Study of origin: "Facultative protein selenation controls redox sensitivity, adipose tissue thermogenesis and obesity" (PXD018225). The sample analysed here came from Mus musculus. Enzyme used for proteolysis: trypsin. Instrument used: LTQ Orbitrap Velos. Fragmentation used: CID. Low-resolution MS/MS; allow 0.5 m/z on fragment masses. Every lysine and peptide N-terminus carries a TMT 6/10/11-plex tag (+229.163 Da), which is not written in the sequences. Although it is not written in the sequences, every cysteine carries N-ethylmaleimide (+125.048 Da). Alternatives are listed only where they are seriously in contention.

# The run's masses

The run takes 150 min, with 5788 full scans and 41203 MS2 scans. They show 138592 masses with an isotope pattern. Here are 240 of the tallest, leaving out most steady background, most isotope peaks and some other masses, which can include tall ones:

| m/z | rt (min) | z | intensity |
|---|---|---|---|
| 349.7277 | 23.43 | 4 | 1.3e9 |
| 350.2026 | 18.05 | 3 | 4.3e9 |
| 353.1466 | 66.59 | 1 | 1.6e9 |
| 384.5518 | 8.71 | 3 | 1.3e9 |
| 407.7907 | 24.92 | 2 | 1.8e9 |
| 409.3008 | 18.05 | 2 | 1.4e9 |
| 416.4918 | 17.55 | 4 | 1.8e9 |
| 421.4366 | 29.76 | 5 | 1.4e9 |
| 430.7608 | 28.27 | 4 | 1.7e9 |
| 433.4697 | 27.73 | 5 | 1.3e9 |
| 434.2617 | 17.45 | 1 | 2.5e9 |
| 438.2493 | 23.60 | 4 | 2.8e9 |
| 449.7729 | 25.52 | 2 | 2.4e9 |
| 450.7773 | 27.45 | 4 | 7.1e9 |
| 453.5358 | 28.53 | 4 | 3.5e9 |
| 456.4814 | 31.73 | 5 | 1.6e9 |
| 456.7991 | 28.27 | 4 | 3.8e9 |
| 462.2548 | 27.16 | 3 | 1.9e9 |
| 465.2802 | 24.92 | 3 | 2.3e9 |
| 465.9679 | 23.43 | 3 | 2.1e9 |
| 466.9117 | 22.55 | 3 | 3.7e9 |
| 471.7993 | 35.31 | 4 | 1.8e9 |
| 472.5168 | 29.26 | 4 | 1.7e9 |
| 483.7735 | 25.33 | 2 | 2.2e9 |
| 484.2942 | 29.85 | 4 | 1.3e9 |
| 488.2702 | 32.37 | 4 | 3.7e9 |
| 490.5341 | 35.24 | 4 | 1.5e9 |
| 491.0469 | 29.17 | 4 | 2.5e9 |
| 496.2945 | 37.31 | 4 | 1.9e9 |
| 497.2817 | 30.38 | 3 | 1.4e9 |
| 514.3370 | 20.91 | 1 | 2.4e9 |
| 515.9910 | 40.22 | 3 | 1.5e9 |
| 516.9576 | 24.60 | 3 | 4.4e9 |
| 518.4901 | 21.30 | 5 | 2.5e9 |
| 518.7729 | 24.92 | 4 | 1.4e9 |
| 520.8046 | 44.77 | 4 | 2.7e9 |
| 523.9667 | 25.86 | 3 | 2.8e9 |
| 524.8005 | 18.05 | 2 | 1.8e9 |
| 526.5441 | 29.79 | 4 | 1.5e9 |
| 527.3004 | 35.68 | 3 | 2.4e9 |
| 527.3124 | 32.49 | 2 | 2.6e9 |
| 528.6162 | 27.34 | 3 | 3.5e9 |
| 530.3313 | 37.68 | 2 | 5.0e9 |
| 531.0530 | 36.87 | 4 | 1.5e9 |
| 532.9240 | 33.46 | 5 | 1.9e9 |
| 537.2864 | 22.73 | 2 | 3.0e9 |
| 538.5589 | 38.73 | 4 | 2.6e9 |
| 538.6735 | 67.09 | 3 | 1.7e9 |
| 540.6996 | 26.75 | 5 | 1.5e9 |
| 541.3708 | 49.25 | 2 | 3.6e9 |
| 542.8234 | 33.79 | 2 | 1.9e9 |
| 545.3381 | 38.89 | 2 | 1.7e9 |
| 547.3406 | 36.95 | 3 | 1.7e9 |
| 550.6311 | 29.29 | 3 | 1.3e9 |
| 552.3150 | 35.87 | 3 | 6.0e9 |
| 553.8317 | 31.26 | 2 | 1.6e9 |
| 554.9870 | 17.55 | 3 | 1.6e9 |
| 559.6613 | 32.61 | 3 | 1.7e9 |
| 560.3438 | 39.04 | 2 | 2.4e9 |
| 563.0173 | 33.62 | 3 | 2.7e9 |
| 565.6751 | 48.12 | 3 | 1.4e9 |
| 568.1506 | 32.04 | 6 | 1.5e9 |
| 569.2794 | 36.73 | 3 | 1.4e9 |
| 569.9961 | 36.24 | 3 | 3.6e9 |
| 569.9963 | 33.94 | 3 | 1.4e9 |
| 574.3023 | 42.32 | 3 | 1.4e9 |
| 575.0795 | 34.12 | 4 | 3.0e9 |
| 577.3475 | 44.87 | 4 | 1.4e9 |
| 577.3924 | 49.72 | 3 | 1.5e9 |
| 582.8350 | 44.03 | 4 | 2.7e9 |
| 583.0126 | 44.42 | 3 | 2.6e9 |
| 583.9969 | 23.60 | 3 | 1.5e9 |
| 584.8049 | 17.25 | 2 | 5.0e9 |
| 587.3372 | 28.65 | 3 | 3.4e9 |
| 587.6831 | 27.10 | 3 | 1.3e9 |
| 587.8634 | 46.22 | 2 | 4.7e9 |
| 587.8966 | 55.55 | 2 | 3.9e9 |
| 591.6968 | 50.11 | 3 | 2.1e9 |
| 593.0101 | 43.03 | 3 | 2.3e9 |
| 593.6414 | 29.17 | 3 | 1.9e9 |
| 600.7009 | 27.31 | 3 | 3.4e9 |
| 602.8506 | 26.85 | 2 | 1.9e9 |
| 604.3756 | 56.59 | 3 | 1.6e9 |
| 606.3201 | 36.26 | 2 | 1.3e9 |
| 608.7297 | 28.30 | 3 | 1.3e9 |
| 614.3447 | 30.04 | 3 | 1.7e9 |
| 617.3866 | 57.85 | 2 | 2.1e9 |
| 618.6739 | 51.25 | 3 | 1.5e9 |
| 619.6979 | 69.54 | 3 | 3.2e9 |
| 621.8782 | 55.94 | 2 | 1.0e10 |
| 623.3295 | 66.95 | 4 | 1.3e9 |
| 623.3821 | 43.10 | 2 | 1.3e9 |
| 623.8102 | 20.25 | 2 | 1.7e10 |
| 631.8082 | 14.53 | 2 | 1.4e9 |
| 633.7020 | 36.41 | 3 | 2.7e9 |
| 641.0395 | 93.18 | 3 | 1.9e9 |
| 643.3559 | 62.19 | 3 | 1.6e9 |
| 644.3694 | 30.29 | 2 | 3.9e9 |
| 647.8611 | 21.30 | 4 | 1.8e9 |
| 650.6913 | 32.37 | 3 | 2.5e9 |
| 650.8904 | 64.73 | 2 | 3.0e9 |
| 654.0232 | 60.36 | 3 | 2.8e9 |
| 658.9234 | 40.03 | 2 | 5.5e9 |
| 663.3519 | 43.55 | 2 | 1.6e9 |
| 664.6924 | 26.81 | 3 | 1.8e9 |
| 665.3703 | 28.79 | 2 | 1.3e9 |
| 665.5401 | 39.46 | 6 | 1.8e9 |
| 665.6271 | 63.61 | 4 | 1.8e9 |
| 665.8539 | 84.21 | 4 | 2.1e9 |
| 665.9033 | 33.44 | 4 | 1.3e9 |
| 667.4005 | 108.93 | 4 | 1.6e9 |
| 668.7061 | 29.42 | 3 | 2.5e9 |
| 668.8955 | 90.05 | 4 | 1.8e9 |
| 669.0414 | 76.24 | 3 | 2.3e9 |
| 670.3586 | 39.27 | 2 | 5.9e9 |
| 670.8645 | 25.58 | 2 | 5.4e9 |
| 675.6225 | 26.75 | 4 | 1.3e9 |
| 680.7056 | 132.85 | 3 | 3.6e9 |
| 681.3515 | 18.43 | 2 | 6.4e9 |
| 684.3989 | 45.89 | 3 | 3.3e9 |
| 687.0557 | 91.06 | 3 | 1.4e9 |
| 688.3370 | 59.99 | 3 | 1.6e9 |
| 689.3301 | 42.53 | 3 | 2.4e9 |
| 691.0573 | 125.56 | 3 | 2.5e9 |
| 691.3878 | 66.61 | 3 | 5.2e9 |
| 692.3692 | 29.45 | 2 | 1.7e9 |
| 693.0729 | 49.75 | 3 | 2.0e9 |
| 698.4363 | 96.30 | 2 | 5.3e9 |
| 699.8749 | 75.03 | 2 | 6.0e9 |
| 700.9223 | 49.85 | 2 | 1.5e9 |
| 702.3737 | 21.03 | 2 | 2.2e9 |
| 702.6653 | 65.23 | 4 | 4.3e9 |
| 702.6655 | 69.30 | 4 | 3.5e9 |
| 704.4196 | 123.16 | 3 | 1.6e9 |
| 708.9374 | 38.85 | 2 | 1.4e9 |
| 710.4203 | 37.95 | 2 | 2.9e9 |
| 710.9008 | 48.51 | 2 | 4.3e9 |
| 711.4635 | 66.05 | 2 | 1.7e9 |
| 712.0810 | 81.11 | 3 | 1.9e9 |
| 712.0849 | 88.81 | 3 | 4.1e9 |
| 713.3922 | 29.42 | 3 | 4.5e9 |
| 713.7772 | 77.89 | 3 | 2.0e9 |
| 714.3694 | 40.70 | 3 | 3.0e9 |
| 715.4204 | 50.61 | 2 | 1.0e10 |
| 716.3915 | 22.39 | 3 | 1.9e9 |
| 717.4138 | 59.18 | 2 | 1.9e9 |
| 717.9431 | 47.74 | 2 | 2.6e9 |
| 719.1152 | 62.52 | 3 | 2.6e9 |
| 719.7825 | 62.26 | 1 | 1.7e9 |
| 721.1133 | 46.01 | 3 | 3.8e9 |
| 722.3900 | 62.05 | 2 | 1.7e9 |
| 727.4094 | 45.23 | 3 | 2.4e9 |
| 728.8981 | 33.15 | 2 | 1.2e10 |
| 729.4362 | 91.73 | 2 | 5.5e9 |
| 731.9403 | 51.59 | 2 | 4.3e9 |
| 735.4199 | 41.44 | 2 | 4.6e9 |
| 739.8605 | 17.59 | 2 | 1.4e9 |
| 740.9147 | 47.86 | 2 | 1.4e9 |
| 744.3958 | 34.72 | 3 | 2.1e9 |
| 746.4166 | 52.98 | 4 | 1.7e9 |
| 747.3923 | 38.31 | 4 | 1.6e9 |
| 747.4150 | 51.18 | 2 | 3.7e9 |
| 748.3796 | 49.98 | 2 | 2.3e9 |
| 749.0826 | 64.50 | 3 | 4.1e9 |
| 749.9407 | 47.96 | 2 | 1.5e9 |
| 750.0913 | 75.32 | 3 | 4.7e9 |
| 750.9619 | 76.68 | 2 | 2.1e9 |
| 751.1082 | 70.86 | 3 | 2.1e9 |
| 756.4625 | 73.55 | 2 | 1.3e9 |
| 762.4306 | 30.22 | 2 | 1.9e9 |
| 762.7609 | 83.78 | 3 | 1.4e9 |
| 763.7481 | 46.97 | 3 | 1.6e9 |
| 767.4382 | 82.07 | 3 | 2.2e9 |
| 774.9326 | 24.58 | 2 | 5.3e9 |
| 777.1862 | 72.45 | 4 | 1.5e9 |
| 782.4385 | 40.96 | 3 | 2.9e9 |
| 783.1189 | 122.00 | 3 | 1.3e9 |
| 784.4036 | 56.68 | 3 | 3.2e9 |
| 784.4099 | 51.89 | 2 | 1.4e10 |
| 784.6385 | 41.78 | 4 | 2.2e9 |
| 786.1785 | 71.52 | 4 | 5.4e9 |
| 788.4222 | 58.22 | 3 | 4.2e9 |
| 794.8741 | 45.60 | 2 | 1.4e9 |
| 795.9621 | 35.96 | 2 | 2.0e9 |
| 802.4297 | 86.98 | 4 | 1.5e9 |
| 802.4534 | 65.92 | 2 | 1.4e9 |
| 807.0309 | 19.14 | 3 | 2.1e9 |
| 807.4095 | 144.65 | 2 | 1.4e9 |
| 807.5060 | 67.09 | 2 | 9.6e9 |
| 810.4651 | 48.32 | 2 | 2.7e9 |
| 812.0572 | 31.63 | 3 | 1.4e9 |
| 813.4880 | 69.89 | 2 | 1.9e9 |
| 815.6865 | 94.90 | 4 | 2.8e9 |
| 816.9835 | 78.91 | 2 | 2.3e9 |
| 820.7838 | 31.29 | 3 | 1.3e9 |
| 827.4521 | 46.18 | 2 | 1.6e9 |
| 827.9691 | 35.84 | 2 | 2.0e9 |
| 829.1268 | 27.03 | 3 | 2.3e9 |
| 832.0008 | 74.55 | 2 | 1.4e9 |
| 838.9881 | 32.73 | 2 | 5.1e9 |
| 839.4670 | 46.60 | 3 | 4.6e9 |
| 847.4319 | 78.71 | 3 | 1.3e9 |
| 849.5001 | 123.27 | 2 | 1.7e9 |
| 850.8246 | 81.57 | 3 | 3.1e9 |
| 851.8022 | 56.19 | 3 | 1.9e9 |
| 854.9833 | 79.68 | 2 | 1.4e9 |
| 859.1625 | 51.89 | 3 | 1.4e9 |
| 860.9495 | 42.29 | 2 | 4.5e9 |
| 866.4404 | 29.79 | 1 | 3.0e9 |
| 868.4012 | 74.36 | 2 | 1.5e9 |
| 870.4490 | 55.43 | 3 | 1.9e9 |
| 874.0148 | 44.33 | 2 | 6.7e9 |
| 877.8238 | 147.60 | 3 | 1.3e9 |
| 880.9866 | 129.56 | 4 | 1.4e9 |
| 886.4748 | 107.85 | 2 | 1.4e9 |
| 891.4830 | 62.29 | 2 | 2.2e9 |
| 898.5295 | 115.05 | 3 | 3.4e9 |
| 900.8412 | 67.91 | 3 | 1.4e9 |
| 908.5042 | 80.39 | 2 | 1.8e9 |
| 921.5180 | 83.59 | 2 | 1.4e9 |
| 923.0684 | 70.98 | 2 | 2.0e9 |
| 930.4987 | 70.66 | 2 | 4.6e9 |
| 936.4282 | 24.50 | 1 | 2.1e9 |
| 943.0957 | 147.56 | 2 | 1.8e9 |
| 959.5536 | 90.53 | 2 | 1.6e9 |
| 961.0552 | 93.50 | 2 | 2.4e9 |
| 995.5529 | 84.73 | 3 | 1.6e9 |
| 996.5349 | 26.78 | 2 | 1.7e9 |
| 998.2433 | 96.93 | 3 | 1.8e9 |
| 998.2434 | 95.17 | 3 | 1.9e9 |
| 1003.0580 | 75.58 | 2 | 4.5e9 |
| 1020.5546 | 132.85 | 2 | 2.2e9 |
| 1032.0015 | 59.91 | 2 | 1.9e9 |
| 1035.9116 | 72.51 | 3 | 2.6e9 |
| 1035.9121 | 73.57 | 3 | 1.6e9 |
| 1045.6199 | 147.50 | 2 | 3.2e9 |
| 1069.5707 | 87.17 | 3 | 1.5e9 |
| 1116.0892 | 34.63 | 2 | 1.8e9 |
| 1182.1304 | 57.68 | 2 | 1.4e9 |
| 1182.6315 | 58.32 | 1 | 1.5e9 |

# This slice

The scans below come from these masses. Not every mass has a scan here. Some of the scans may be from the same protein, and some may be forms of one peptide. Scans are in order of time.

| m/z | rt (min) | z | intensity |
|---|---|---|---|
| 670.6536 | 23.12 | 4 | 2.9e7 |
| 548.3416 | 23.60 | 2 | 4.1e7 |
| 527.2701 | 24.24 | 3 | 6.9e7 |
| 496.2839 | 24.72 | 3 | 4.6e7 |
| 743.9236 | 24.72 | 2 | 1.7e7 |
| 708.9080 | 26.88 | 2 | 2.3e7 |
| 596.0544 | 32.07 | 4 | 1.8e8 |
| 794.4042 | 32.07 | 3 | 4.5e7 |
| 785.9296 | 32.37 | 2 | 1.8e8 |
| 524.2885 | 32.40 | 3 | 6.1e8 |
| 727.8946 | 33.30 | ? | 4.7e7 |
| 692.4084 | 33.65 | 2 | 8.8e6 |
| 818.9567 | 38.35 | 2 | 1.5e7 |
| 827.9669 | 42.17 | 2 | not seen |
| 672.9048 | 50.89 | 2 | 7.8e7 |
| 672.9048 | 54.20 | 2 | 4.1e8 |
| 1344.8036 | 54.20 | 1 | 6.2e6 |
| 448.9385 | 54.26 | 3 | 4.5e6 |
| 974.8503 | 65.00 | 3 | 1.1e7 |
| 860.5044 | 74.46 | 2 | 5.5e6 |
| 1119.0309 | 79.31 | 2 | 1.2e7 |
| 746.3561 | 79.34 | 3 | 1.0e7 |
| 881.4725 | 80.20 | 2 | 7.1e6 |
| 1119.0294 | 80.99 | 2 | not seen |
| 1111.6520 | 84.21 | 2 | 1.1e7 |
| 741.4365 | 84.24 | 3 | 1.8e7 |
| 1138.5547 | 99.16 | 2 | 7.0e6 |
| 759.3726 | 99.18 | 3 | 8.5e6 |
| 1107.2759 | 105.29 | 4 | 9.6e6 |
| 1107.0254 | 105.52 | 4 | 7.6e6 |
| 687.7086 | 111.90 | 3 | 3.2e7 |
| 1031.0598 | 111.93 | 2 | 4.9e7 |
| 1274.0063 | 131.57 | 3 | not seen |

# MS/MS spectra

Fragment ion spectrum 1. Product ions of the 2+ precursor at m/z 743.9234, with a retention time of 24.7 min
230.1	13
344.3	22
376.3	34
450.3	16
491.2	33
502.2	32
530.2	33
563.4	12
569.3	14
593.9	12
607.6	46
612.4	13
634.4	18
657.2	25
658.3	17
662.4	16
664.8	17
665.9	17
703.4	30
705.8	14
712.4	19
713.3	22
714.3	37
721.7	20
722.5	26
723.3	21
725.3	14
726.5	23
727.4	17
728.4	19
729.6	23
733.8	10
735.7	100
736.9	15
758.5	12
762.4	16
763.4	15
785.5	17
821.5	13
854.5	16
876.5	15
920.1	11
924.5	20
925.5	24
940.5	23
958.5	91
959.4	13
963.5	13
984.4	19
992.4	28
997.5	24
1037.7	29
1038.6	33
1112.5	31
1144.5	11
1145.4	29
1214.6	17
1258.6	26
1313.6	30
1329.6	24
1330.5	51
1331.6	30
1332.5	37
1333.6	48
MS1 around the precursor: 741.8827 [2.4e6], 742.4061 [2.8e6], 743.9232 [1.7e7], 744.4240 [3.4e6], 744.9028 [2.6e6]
Ions assigned: 612.4 y5, 725.3 y6, 924.5 y8, 1037.7 y9, 450.3 b2, 563.4 b3, 634.4 b4, 762.4 b5, 607.6 b9 2+
Suggested sequence: GYLAQLSHNVR, probability 99%

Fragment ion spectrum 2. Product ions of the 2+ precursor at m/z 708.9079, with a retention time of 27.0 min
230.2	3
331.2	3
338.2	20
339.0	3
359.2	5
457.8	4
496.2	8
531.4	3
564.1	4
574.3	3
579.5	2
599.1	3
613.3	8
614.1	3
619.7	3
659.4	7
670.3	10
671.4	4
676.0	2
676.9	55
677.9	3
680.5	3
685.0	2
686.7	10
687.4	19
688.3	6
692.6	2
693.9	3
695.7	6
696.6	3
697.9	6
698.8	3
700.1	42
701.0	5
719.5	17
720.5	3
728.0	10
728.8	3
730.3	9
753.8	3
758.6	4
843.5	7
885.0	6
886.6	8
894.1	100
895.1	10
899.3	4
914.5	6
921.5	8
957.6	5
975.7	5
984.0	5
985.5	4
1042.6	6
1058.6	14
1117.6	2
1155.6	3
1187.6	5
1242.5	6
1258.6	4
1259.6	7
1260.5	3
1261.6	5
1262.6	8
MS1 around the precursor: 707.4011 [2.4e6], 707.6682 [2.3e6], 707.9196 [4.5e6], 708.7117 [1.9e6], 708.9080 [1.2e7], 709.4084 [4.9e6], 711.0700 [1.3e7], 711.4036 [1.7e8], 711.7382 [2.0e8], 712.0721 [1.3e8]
Ions assigned: 574.3 y5, 687.4 y6, 758.6 y7, 957.6 y9, 1058.6 y10, 359.2 b1, 531.4 b3, 659.4 b4, 730.3 b5, 843.5 b6, 914.5 b7, 1042.6 b8, 1155.6 b9, 670.3 y6-NH3, 331.2 a1, 700.1 prec-H2O 2+, 671.4 y6-NH3 isotope, 688.3 y6 isotope
Suggested sequence: ETAQALAQLSR, probability 99%

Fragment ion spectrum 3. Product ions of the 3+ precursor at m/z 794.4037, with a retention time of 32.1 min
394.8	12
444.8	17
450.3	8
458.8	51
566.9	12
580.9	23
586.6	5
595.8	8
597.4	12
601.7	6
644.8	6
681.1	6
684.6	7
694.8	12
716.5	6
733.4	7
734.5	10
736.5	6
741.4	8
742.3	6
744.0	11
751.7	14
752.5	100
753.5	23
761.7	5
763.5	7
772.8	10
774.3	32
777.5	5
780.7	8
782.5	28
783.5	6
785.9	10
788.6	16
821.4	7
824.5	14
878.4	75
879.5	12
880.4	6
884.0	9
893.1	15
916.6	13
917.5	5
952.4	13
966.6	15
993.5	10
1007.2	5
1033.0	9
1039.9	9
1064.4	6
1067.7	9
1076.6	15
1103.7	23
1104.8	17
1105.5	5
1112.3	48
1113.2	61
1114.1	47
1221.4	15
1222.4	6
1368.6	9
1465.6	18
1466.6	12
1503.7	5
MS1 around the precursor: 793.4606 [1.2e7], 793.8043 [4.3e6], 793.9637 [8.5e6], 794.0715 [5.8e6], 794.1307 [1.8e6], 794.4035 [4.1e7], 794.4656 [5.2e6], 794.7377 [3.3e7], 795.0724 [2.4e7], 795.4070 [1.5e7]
Ions assigned: 450.3 y3, 597.4 y4, 734.5 y5, 821.4 y6, 878.4 y7, 993.5 y8, 1368.6 y10, 1465.6 y11, 733.4 y11 2+, 1033.0 y14 2+, 788.6 b3, 394.8 b3 2+, 916.6 b4, 458.8 b4 2+, 580.9 b6 2+, 694.8 b7 2+, 1503.7 b8, 752.5 b8 2+, 824.5 b10 2+, 893.1 b11 2+, 595.8 b11 3+, 966.6 b12 2+, 1039.9 b13 2+, 716.5 y5-H2O, 884.0 b11-H2O 2+, 879.5 y7 isotope, 917.5 b4 isotope, 1466.6 y11 isotope
Suggested sequence: SKNQPFCDGSHFFQR, probability 99%

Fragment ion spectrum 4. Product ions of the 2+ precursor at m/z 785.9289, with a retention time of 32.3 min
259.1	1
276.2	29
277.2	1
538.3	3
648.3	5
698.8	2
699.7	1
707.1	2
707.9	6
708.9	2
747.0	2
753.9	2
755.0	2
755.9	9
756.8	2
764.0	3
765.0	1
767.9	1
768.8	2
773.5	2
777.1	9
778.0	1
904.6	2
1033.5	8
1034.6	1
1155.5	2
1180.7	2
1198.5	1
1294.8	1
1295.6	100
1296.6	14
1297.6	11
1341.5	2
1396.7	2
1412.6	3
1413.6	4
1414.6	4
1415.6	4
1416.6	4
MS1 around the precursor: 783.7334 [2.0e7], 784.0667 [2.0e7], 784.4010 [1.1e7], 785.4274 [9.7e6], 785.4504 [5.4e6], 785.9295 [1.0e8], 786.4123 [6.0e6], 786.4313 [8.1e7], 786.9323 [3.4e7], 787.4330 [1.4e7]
Ions assigned: 276.2 y2, 538.3 y4, 773.5 b2, 1033.5 b4, 1180.7 b5, 1295.6 b6, 648.3 b6 2+, 1396.7 b7, 698.8 b7 2+, 777.1 prec-H2O 2+, 1034.6 b4 isotope, 1296.6 b6 isotope
Suggested sequence: WKMEFDTR, probability 99%

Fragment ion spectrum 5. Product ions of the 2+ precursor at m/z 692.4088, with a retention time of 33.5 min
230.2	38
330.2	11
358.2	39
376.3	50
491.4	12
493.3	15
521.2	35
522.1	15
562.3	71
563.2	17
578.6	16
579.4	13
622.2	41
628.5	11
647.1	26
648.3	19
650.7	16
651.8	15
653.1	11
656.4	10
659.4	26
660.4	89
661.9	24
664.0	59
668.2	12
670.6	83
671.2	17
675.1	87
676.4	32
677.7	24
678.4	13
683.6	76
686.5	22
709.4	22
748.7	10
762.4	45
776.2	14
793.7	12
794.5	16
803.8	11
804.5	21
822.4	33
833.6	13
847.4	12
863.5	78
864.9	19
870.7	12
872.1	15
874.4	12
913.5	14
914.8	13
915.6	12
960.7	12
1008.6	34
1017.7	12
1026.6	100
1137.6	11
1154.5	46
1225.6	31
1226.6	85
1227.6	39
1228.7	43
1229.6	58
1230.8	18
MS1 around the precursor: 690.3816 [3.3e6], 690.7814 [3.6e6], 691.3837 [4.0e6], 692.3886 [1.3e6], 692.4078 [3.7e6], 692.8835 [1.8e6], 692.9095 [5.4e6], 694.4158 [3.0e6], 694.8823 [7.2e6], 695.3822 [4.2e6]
Ions assigned: 376.3 y1, 562.3 y2, 762.4 y4, 863.5 y5, 1026.6 y6, 358.2 b1, 521.2 b2, 622.2 b3, 709.4 b4, 822.4 b5, 1008.6 b6, 804.5 b5-H2O, 330.2 a1, 493.3 a2, 683.6 prec-H2O 2+, 522.1 b2 isotope, 563.2 y2 isotope
Suggested sequence: QYTSIWK, probability 99%

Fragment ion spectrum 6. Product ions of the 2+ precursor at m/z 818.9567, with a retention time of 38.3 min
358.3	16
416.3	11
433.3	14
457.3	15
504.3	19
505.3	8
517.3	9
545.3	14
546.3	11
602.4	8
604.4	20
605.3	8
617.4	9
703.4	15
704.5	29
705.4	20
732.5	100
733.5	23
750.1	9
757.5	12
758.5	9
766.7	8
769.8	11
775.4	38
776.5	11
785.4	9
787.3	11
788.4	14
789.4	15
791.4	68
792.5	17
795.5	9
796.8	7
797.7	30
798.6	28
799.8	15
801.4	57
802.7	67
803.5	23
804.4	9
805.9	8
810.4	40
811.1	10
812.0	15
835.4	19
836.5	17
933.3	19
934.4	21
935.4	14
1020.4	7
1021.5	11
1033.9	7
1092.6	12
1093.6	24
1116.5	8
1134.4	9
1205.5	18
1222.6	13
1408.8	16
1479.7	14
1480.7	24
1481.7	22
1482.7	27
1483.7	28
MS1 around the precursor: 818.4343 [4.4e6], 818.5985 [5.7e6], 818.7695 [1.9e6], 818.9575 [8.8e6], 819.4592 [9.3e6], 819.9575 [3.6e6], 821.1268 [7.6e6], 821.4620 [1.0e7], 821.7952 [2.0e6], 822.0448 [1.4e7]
Ions assigned: 433.3 y2, 504.3 y3, 617.4 y4, 704.5 y5, 835.4 y6, 934.4 y7, 1092.6 y9, 545.3 b3, 602.4 b4, 703.4 b5, 933.3 b7, 1020.4 b8, 358.3 y1-H2O, 517.3 a3, 416.3 b2 or y2-NH3, 810.4 prec-H2O 2+, 505.3 y3 isotope, 935.4 y7 isotope
Suggested sequence: GEEGTVMSLAGK, probability 99%

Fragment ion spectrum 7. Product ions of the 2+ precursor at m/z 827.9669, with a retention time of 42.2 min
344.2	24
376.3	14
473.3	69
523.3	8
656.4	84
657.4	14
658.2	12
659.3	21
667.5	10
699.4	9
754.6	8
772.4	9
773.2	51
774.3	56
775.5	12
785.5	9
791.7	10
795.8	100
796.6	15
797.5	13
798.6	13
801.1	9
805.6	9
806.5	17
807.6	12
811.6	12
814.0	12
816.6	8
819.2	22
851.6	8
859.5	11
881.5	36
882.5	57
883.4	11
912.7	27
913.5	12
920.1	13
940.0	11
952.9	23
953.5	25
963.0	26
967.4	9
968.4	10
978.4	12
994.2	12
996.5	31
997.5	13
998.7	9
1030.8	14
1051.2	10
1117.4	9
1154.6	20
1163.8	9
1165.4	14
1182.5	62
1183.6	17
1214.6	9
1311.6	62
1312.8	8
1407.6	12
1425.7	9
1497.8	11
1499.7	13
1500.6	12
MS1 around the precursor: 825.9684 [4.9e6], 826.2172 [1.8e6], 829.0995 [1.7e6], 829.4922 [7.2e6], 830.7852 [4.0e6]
Ions assigned: 376.3 y1, 473.3 y2, 659.3 y3, 772.4 y4, 859.5 y5, 1214.6 y8, 1311.6 y9, 656.4 y9 2+, 344.2 b1, 996.5 b7, 1182.5 b8, 978.4 b7-H2O, 819.2 prec-H2O 2+, 997.5 b7 isotope, 1183.6 b8 isotope, 1312.8 y9 isotope
Suggested sequence: NPPEESLWPK, probability 99%

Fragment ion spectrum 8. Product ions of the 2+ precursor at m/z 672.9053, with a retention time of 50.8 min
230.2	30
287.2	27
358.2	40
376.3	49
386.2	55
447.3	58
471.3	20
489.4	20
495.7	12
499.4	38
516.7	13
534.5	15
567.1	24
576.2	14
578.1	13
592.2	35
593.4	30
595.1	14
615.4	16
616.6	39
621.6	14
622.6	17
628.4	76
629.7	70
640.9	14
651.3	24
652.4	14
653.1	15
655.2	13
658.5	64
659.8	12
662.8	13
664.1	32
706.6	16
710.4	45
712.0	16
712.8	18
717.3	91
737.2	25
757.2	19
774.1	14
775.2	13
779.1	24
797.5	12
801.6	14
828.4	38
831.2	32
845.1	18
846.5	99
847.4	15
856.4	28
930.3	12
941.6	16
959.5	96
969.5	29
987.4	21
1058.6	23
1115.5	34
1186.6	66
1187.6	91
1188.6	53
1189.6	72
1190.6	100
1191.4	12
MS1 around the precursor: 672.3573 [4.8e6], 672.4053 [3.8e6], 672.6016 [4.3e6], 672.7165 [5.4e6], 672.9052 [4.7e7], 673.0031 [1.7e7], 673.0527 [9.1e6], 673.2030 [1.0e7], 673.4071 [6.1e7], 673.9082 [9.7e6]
Ions assigned: 376.3 y1, 489.4 y2, 717.3 y3, 846.5 y4, 959.5 y5, 1058.6 y6, 287.2 b1, 386.2 b2, 499.4 b3, 628.4 b4, 856.4 b5, 969.5 b6, 358.2 a2, 471.3 a3 or y2-H2O, 941.6 y5-H2O or a6, 664.1 prec-H2O 2+, 847.4 y4 isotope
Suggested sequence: GVIECLK, probability 99%

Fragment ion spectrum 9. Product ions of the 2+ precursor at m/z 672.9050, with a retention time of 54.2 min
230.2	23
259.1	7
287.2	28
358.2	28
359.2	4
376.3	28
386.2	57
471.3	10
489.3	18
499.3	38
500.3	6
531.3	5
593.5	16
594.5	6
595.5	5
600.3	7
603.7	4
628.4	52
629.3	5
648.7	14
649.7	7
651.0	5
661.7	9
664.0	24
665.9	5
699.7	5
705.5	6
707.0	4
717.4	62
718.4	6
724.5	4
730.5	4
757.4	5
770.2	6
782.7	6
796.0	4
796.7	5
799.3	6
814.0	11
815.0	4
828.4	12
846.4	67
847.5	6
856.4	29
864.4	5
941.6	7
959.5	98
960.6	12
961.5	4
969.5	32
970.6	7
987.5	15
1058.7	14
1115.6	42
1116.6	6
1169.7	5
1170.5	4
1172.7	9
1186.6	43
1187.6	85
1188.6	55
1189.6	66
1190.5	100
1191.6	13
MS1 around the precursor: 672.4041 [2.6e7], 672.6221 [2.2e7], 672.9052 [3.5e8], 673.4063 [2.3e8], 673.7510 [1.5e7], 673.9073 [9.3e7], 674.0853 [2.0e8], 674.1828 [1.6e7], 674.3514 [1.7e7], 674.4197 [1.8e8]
Same precursor as scan 8, but 3 min later. The peaks in common include that scan's b5, b6, y1, y2, y3, y4, y5 and y6.
Ions assigned: 376.3 y1, 489.3 y2, 717.4 y3, 846.4 y4, 959.5 y5, 1058.7 y6, 287.2 b1, 386.2 b2, 499.3 b3, 628.4 b4, 856.4 b5, 969.5 b6, 259.1 a1, 600.3 a4, 358.2 a2 or y1-H2O, 471.3 a3 or y2-H2O, 828.4 y4-H2O or a5, 664.0 prec-H2O 2+, 500.3 b3 isotope, 629.3 b4 isotope, 718.4 y3 isotope, 847.5 y4 isotope, 960.6 y5 isotope, 970.6 b6 isotope
Suggested sequence: GVIECLK, probability 99%

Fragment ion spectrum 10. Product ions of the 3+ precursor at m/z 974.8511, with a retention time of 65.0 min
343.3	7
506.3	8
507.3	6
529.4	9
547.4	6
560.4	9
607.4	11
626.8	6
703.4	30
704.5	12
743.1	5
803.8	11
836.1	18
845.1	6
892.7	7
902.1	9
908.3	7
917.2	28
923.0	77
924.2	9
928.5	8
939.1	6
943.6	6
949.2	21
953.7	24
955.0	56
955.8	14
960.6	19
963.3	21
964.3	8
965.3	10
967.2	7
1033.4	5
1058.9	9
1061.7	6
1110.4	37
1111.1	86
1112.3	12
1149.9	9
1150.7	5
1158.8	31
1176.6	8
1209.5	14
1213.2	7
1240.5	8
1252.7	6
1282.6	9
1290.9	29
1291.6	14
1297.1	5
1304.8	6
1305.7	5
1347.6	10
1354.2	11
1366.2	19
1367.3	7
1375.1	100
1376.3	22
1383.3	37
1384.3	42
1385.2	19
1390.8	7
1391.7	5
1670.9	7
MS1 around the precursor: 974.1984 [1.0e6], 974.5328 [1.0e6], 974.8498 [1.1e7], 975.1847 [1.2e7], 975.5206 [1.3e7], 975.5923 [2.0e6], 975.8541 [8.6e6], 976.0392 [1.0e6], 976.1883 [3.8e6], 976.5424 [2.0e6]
Ions assigned: 703.4 y5, 1252.7 y10, 626.8 y10 2+, 1158.8 y17 2+, 1209.5 y18 2+, 1290.9 y19 2+, 343.3 b1, 506.3 b2, 607.4 b3, 743.1 b8 2+, 1670.9 b10, 836.1 b10 2+, 892.7 b11 2+, 1240.5 b17 2+, 1375.1 b19 2+, 917.2 b19 3+, 1110.4 y16 2+ or b15 2+
Suggested sequence: IYTPMEYKGELASYDMQLRR, probability 99%

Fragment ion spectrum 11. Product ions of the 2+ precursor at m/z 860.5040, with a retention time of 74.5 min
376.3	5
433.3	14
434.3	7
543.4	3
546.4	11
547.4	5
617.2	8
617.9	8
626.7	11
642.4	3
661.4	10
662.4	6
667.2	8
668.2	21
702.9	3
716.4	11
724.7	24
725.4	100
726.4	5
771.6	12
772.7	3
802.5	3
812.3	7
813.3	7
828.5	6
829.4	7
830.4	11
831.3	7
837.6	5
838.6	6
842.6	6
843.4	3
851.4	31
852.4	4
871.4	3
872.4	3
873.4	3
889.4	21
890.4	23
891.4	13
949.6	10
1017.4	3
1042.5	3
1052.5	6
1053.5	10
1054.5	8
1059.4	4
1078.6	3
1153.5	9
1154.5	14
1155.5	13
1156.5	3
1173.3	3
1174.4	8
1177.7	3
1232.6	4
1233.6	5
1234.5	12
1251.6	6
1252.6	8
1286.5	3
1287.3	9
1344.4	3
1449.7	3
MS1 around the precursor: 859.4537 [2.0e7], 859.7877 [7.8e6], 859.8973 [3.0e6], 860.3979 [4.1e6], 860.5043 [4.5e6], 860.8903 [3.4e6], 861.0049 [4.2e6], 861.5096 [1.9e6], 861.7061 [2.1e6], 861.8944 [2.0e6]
Ions assigned: 376.3 y1, 949.6 y6, 1078.6 y7, 1177.7 y8, 543.4 b3, 642.4 b4, 771.6 b5, 851.4 prec-H2O 2+, 772.7 b5 isotope
Suggested sequence: LAEVEPELSFK, probability 90%

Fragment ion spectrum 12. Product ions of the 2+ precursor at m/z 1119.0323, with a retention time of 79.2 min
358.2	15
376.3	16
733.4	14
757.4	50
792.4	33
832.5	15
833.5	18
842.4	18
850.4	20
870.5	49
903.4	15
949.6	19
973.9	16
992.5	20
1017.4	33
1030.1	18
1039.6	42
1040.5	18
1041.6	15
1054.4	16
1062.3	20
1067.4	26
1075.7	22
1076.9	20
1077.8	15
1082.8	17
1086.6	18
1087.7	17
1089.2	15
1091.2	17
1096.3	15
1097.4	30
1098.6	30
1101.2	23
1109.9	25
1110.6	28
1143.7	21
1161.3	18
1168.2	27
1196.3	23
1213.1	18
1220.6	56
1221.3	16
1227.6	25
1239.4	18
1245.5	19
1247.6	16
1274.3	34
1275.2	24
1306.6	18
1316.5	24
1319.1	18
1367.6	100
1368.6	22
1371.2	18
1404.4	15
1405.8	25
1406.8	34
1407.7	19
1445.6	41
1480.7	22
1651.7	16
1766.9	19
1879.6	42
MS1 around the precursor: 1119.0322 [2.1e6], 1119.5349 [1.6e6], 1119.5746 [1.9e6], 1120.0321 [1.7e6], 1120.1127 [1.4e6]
Ions assigned: 376.3 y1, 792.4 y4, 992.5 y6, 1220.6 y7, 1367.6 y8, 1480.7 y9, 1651.7 y11, 1879.6 y12, 358.2 b1, 757.4 b4, 870.5 b5, 1017.4 b6, 1245.5 b7, 1316.5 b8, 1445.6 b9, 903.4 y5-H2O, 1227.6 b7-H2O, 842.4 a5, 1109.9 prec-H2O 2+, 1368.6 y8 isotope
Suggested sequence: QCGNIFCAECSTK, probability 99%

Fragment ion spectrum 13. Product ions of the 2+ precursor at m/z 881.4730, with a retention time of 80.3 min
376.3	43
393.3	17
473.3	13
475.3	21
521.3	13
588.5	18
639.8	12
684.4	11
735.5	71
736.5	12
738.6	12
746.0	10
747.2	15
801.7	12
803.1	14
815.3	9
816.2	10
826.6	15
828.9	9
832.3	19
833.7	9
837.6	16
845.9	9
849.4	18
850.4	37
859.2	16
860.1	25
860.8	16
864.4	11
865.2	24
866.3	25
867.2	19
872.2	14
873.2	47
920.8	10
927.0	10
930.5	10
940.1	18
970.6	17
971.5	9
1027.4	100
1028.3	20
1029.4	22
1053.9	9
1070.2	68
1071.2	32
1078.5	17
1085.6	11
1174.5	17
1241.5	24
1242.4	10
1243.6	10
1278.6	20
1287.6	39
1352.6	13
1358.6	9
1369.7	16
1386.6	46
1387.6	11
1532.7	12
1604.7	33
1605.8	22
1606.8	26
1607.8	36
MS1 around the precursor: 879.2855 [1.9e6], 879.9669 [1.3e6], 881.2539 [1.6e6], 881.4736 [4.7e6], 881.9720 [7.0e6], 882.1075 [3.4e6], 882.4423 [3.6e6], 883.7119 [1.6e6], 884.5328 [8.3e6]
Ions assigned: 376.3 y1, 475.3 y2, 588.5 y3, 735.5 y4, 850.4 y5, 1078.5 y6, 1241.5 y7, 1369.7 y8, 393.3 b1, 521.3 b2, 684.4 b3, 1027.4 b5, 1174.5 b6, 1287.6 b7, 1386.6 b8, 1352.6 y8-NH3, 1358.6 a8, 736.5 y4 isotope, 1028.3 b5 isotope, 1242.4 y7 isotope, 1387.6 b8 isotope
Suggested sequence: YQYCDFLVK, probability 99%

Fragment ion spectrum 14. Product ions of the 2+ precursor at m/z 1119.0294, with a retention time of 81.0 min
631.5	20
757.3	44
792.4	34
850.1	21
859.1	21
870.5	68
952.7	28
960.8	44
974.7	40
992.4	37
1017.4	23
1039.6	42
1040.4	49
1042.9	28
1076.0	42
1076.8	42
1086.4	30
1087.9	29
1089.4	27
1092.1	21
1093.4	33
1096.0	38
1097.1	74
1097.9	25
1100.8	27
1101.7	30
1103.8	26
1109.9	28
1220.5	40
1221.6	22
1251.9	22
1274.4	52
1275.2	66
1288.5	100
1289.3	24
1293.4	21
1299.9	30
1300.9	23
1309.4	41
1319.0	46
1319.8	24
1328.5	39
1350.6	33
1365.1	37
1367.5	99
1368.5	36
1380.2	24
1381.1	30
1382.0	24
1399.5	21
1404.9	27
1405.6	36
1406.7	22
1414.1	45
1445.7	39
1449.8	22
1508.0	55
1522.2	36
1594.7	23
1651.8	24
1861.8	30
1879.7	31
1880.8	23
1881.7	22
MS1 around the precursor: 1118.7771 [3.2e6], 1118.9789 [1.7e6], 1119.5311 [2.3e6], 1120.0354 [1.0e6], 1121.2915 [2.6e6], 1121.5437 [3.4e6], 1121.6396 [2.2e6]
Same precursor as scan 12, but 2 min later. The peaks in common include that scan's b6, b9, y4, y6, y7, y8, y11 and y12.
Ions assigned: 792.4 y4, 992.4 y6, 1220.5 y7, 1367.5 y8, 1594.7 y10, 1651.8 y11, 1879.7 y12, 757.3 b4, 870.5 b5, 1017.4 b6, 1445.7 b9, 1861.8 b12, 1109.9 prec-H2O 2+, 1221.6 y7 isotope, 1368.5 y8 isotope, 1880.8 y12 isotope
Suggested sequence: QCGNIFCAECSTK, probability 99%

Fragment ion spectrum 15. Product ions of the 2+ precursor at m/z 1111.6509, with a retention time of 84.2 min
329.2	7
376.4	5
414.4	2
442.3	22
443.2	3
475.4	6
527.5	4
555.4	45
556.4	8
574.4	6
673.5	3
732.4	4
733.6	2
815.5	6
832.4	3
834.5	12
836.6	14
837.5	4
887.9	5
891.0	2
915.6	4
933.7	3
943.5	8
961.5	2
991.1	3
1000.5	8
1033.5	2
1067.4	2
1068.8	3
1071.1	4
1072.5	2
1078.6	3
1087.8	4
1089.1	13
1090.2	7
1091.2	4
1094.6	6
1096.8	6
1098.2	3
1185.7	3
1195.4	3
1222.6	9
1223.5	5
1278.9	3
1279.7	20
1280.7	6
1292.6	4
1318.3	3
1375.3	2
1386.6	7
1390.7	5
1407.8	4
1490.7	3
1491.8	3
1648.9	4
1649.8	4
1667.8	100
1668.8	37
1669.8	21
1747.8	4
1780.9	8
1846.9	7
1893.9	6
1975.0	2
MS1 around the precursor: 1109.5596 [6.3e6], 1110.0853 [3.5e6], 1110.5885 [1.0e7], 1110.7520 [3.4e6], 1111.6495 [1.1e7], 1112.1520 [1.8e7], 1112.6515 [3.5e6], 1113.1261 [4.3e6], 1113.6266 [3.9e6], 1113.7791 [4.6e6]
Ions assigned: 376.4 y1, 475.4 y2, 574.4 y3, 673.5 y4, 836.6 y5, 1222.6 y9, 1279.7 y10, 1407.8 y11, 1667.8 y13, 834.5 y13 2+, 1780.9 y14, 891.0 y14 2+, 329.2 b1, 442.3 b2, 555.4 b3, 815.5 b5, 943.5 b6, 1000.5 b7, 1386.6 b11, 1648.9 b13, 1747.8 b14, 1846.9 b15, 1390.7 y11-NH3, 1649.8 y13-H2O, 414.4 a2, 527.5 a3, 915.6 a6, 443.2 b2 isotope, 837.5 y5 isotope, 1223.5 y9 isotope, 1280.7 y10 isotope, 1668.8 y13 isotope
Suggested sequence: VLIPYQGPSSDYVVVK, probability 99%

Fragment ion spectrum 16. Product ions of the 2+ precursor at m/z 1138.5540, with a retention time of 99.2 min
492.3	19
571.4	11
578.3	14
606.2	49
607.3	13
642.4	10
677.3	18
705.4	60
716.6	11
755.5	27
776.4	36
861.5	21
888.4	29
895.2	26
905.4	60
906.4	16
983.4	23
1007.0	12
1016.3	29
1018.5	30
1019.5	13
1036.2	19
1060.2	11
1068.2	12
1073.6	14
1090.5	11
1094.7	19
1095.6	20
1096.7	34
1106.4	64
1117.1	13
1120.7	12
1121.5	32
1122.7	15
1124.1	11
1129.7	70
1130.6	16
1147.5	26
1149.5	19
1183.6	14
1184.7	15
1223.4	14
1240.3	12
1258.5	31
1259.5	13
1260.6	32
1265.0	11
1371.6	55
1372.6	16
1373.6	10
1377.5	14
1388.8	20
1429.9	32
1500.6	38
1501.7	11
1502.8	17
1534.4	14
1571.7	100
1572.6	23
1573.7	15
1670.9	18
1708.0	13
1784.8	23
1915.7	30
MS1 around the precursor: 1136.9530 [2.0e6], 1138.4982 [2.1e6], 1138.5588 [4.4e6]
Ions assigned: 1016.3 y7, 1258.5 y9, 1371.6 y10, 1500.6 y11, 1571.7 y12, 1670.9 y13, 1784.8 y14, 492.3 b2, 606.2 b3, 705.4 b4, 776.4 b5, 905.4 b6, 1018.5 b7, 1147.5 b8, 1260.6 b9, 1388.8 b10, 1502.8 b11, 578.3 a3, 677.3 a4, 888.4 b6-NH3 or y6, 1129.7 prec-H2O 2+, 607.3 b3 isotope, 906.4 b6 isotope, 1019.5 b7 isotope, 1259.5 y9 isotope, 1372.6 y10 isotope, 1501.7 y11 isotope, 1572.6 y12 isotope
Suggested sequence: MMNVAELELQNCELER, probability 99%

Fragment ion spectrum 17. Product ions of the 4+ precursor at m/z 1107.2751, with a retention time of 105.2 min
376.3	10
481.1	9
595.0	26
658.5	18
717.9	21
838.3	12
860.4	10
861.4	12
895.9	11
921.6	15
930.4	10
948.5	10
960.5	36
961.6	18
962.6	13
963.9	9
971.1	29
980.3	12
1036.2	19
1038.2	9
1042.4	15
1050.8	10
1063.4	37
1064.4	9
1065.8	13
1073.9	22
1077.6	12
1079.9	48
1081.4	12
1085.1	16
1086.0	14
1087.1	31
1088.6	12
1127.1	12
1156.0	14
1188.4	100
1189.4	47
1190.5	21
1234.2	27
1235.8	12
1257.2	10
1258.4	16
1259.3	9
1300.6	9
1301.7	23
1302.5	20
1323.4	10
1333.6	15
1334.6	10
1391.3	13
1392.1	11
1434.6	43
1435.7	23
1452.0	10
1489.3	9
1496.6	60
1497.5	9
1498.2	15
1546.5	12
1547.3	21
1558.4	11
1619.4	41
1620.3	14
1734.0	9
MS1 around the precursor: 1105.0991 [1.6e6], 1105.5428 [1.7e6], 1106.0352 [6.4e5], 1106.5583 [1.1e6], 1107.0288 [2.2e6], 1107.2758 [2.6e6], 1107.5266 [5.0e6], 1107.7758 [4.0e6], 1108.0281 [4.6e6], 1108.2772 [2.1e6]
Ions assigned: 376.3 y1, 960.5 y5, 1188.4 y6, 595.0 y6 2+, 1301.7 y7, 861.4 y11 2+, 948.5 y13 2+, 1127.1 y16 2+, 1234.2 y18 2+, 1391.3 y21 2+, 1496.6 y23 2+, 860.4 b7, 1088.6 b9, 1333.6 b12, 1434.6 b13, 980.3 b18 2+, 1087.1 b20 2+, 1489.3 b28 2+, 1619.4 b30 2+, 971.1 b18-H2O 2+, 961.6 y5 isotope, 1189.4 y6 isotope, 1302.5 y7 isotope, 1334.6 b12 isotope, 1435.7 b13 isotope
Suggested sequence: VGSQGSDLDSSATPINTVDVNNESSSEGFICPQCMK selected as M+1, probability 90%

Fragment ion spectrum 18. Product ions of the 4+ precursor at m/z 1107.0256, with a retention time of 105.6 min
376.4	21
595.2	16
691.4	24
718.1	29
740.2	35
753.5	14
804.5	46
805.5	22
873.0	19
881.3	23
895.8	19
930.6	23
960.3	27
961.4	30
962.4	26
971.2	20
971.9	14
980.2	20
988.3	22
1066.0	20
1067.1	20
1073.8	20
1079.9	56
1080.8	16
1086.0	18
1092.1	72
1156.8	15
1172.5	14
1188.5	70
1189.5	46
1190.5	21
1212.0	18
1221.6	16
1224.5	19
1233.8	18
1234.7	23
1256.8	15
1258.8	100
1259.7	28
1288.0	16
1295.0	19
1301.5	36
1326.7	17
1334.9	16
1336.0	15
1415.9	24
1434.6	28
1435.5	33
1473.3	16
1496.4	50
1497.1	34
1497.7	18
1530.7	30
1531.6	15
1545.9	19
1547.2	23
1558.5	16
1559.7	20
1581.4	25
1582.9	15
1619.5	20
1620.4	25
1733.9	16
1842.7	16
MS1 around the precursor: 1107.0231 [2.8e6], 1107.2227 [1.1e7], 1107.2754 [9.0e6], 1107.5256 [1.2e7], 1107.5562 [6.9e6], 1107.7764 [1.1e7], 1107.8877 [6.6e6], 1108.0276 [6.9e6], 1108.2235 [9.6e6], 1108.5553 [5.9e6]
Ions assigned: 376.4 y1, 960.3 y5, 1188.5 y6, 1301.5 y7, 753.5 y9 2+, 1233.8 y18 2+, 1496.4 y23 2+, 1434.6 b13, 930.6 b17 2+, 980.2 b18 2+, 1619.5 b30 2+, 1189.5 y6 isotope
Suggested sequence: VGSQGSDLDSSATPINTVDVNNESSSEGFICPQCMK, probability 60%

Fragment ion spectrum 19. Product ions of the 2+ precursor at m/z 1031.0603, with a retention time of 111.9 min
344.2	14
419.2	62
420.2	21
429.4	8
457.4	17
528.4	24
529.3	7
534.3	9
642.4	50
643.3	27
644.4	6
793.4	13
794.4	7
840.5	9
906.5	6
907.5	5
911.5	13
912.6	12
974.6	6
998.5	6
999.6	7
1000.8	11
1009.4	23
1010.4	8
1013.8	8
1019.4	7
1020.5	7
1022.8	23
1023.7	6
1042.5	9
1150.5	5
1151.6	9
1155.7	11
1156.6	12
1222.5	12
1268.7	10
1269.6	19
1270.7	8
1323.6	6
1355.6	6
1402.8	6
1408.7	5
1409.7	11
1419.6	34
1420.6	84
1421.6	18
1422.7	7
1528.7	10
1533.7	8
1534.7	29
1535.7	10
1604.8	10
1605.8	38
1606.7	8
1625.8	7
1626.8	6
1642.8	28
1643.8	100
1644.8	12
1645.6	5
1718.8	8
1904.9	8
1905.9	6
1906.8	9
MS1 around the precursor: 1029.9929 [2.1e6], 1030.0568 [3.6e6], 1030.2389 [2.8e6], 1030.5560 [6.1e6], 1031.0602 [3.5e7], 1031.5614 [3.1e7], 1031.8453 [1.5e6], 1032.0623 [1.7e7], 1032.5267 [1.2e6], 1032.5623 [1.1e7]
Ions assigned: 419.2 y3, 534.3 y4, 793.4 y7, 906.5 y8, 1019.4 y9, 1150.5 y10, 1419.6 y13, 1533.7 y14, 1604.8 y15, 344.2 b1, 457.4 b2, 528.4 b3, 642.4 b4, 840.5 b6, 911.5 b7, 1042.5 b8, 1155.7 b9, 1268.7 b10, 1355.6 b11, 1642.8 b14, 1402.8 y13-NH3, 1408.7 b12-H2O, 1409.7 b12-NH3, 1625.8 b14-NH3, 429.4 a2, 1022.8 prec-NH3 2+, 420.2 y3 isotope, 529.3 b3 isotope, 643.3 b4 isotope, 794.4 y7 isotope, 1626.8 b14-NH3 isotope
Suggested sequence: NIANPTAMLLSATN[Deamidated]MLR, probability 99%

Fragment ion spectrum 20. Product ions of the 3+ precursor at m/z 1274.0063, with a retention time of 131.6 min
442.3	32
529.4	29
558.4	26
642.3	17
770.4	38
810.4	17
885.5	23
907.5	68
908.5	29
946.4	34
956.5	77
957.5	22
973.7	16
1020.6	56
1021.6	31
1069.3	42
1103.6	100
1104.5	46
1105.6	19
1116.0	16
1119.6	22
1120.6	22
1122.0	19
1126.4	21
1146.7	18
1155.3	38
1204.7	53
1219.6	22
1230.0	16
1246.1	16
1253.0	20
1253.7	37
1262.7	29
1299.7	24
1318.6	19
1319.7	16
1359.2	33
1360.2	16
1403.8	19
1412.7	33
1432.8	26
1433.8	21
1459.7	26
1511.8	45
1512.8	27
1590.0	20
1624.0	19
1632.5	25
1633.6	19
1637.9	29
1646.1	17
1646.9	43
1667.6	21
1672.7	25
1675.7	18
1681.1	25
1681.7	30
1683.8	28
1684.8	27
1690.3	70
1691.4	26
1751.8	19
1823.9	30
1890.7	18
Ions assigned: 442.3 y4, 529.4 y5, 642.3 y6, 770.4 y7, 907.5 y8, 1020.6 y9, 1119.6 y10, 1318.6 y12, 946.4 y18 2+, 1069.3 y20 2+, 1126.4 y21 2+, 1155.3 y22 2+, 1204.7 y23 2+, 1359.2 y26 2+, 1675.7 y32 2+, 558.4 b3, 885.5 b6, 956.5 b7, 1103.6 b8, 1299.7 b10, 1412.7 b11, 1511.8 b12, 1683.8 b14, 1590.0 b28 2+, 1646.1 b29 2+, 1690.3 b30 2+, 1823.9 b33 2+, 1681.1 b30-H2O 2+, 1432.8 y13 or y27 2+, 1459.7 y28-NH3 2+ or y28-H2O 2+, 908.5 y8 isotope, 957.5 b7 isotope, 1021.6 y9 isotope, 1104.5 b8 isotope, 1319.7 y12 isotope, 1512.8 b12 isotope, 1684.8 b14 isotope
Suggested sequence: QLSPTEAFPVLVGDMDNSGSLNAQVIHQLSPGLR, probability 99%

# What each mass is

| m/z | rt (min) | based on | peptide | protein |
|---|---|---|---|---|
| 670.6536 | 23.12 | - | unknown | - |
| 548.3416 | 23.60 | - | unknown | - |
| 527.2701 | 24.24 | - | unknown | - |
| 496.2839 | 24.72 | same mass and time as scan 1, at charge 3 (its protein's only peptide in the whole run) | GYLAQLSHNVR | Dipk2a (rests on one peptide) |
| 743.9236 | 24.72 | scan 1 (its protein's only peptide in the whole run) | GYLAQLSHNVR | Dipk2a (rests on one peptide) |
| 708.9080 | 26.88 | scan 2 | ETAQALAQLSR | Ext2 |
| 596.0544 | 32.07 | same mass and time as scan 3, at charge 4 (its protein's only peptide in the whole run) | SKNQPFCDGSHFFQR | Cisd3 (rests on one peptide) |
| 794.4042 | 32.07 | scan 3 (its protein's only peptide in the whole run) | SKNQPFCDGSHFFQR | Cisd3 (rests on one peptide) |
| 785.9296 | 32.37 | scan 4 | WKMEFDTR | Ndufs4 |
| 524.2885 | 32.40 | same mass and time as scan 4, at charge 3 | WKMEFDTR | Ndufs4 |
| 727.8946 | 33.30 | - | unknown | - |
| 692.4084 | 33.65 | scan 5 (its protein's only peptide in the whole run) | QYTSIWK | Prlr (rests on one peptide) |
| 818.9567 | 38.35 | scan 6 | GEEGTVMSLAGK | Tomm40 |
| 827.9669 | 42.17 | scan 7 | NPPEESLWPK | Ext2 |
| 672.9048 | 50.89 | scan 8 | GVIECLK | Idh3b |
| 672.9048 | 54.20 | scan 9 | GVIECLK | Idh3b |
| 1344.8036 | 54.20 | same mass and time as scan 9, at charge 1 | GVIECLK | Idh3b |
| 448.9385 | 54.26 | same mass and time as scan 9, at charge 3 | GVIECLK | Idh3b |
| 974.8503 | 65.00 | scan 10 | IYTPMEYKGELASYDMQLRR | Idh3b |
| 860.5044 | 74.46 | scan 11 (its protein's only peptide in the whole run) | LAEVEPELSFK | Dlg5 (rests on one peptide) |
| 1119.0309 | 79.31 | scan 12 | QCGNIFCAECSTK | Eea1 |
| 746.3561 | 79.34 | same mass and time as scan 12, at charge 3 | QCGNIFCAECSTK | Eea1 |
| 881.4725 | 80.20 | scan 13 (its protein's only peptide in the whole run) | YQYCDFLVK | Med20 (rests on one peptide) |
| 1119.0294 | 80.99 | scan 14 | QCGNIFCAECSTK | Eea1 |
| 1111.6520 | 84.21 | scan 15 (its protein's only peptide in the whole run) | VLIPYQGPSSDYVVVK | Sorl1 (rests on one peptide) |
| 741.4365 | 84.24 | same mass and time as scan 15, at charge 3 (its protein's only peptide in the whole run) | VLIPYQGPSSDYVVVK | Sorl1 (rests on one peptide) |
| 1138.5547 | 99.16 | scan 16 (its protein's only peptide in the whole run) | MMNVAELELQNCELER | Lrrc8d (rests on one peptide) |
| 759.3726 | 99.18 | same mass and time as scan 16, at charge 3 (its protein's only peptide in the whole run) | MMNVAELELQNCELER | Lrrc8d (rests on one peptide) |
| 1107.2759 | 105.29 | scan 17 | VGSQGSDLDSSATPINTVDVNNESSSEGFICPQCMK selected as M+1 | Eea1 |
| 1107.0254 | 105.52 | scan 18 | VGSQGSDLDSSATPINTVDVNNESSSEGFICPQCMK (uncertain) | Eea1, if the peptide is right |
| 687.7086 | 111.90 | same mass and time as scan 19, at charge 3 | NIANPTAMLLSATN[Deamidated]MLR | Idh3b |
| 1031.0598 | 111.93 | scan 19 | NIANPTAMLLSATN[Deamidated]MLR | Idh3b |
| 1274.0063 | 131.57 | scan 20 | QLSPTEAFPVLVGDMDNSGSLNAQVIHQLSPGLR | Tomm40 |

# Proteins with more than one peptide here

- Scans 2 and 7: 2 peptides of Exostosin-2 (Ext2, P70428). These scans cover residues 169-179 and 495-504 of its 718 residues.
- Scans 6 and 20: 2 peptides of Mitochondrial import receptor subunit TOM40 homolog (Tomm40, Q9QYA2). These scans cover residues 140-173 and 242-253 of its 361 residues.
- Scans 8, 9, 10 and 19: 3 peptides of Isocitrate dehydrogenase [NAD] subunit, mitochondrial (Idh3b, Q91VA7). These scans cover residues 114-133, 180-186 and 317-333 of its 384 residues.
- Scans 12, 14 and 17: 2 peptides of Early endosome antigen 1 (Eea1, Q8BL66). These scans cover residues 13-48 and 1376-1388 of its 1411 residues. Scan 18 may belong here too.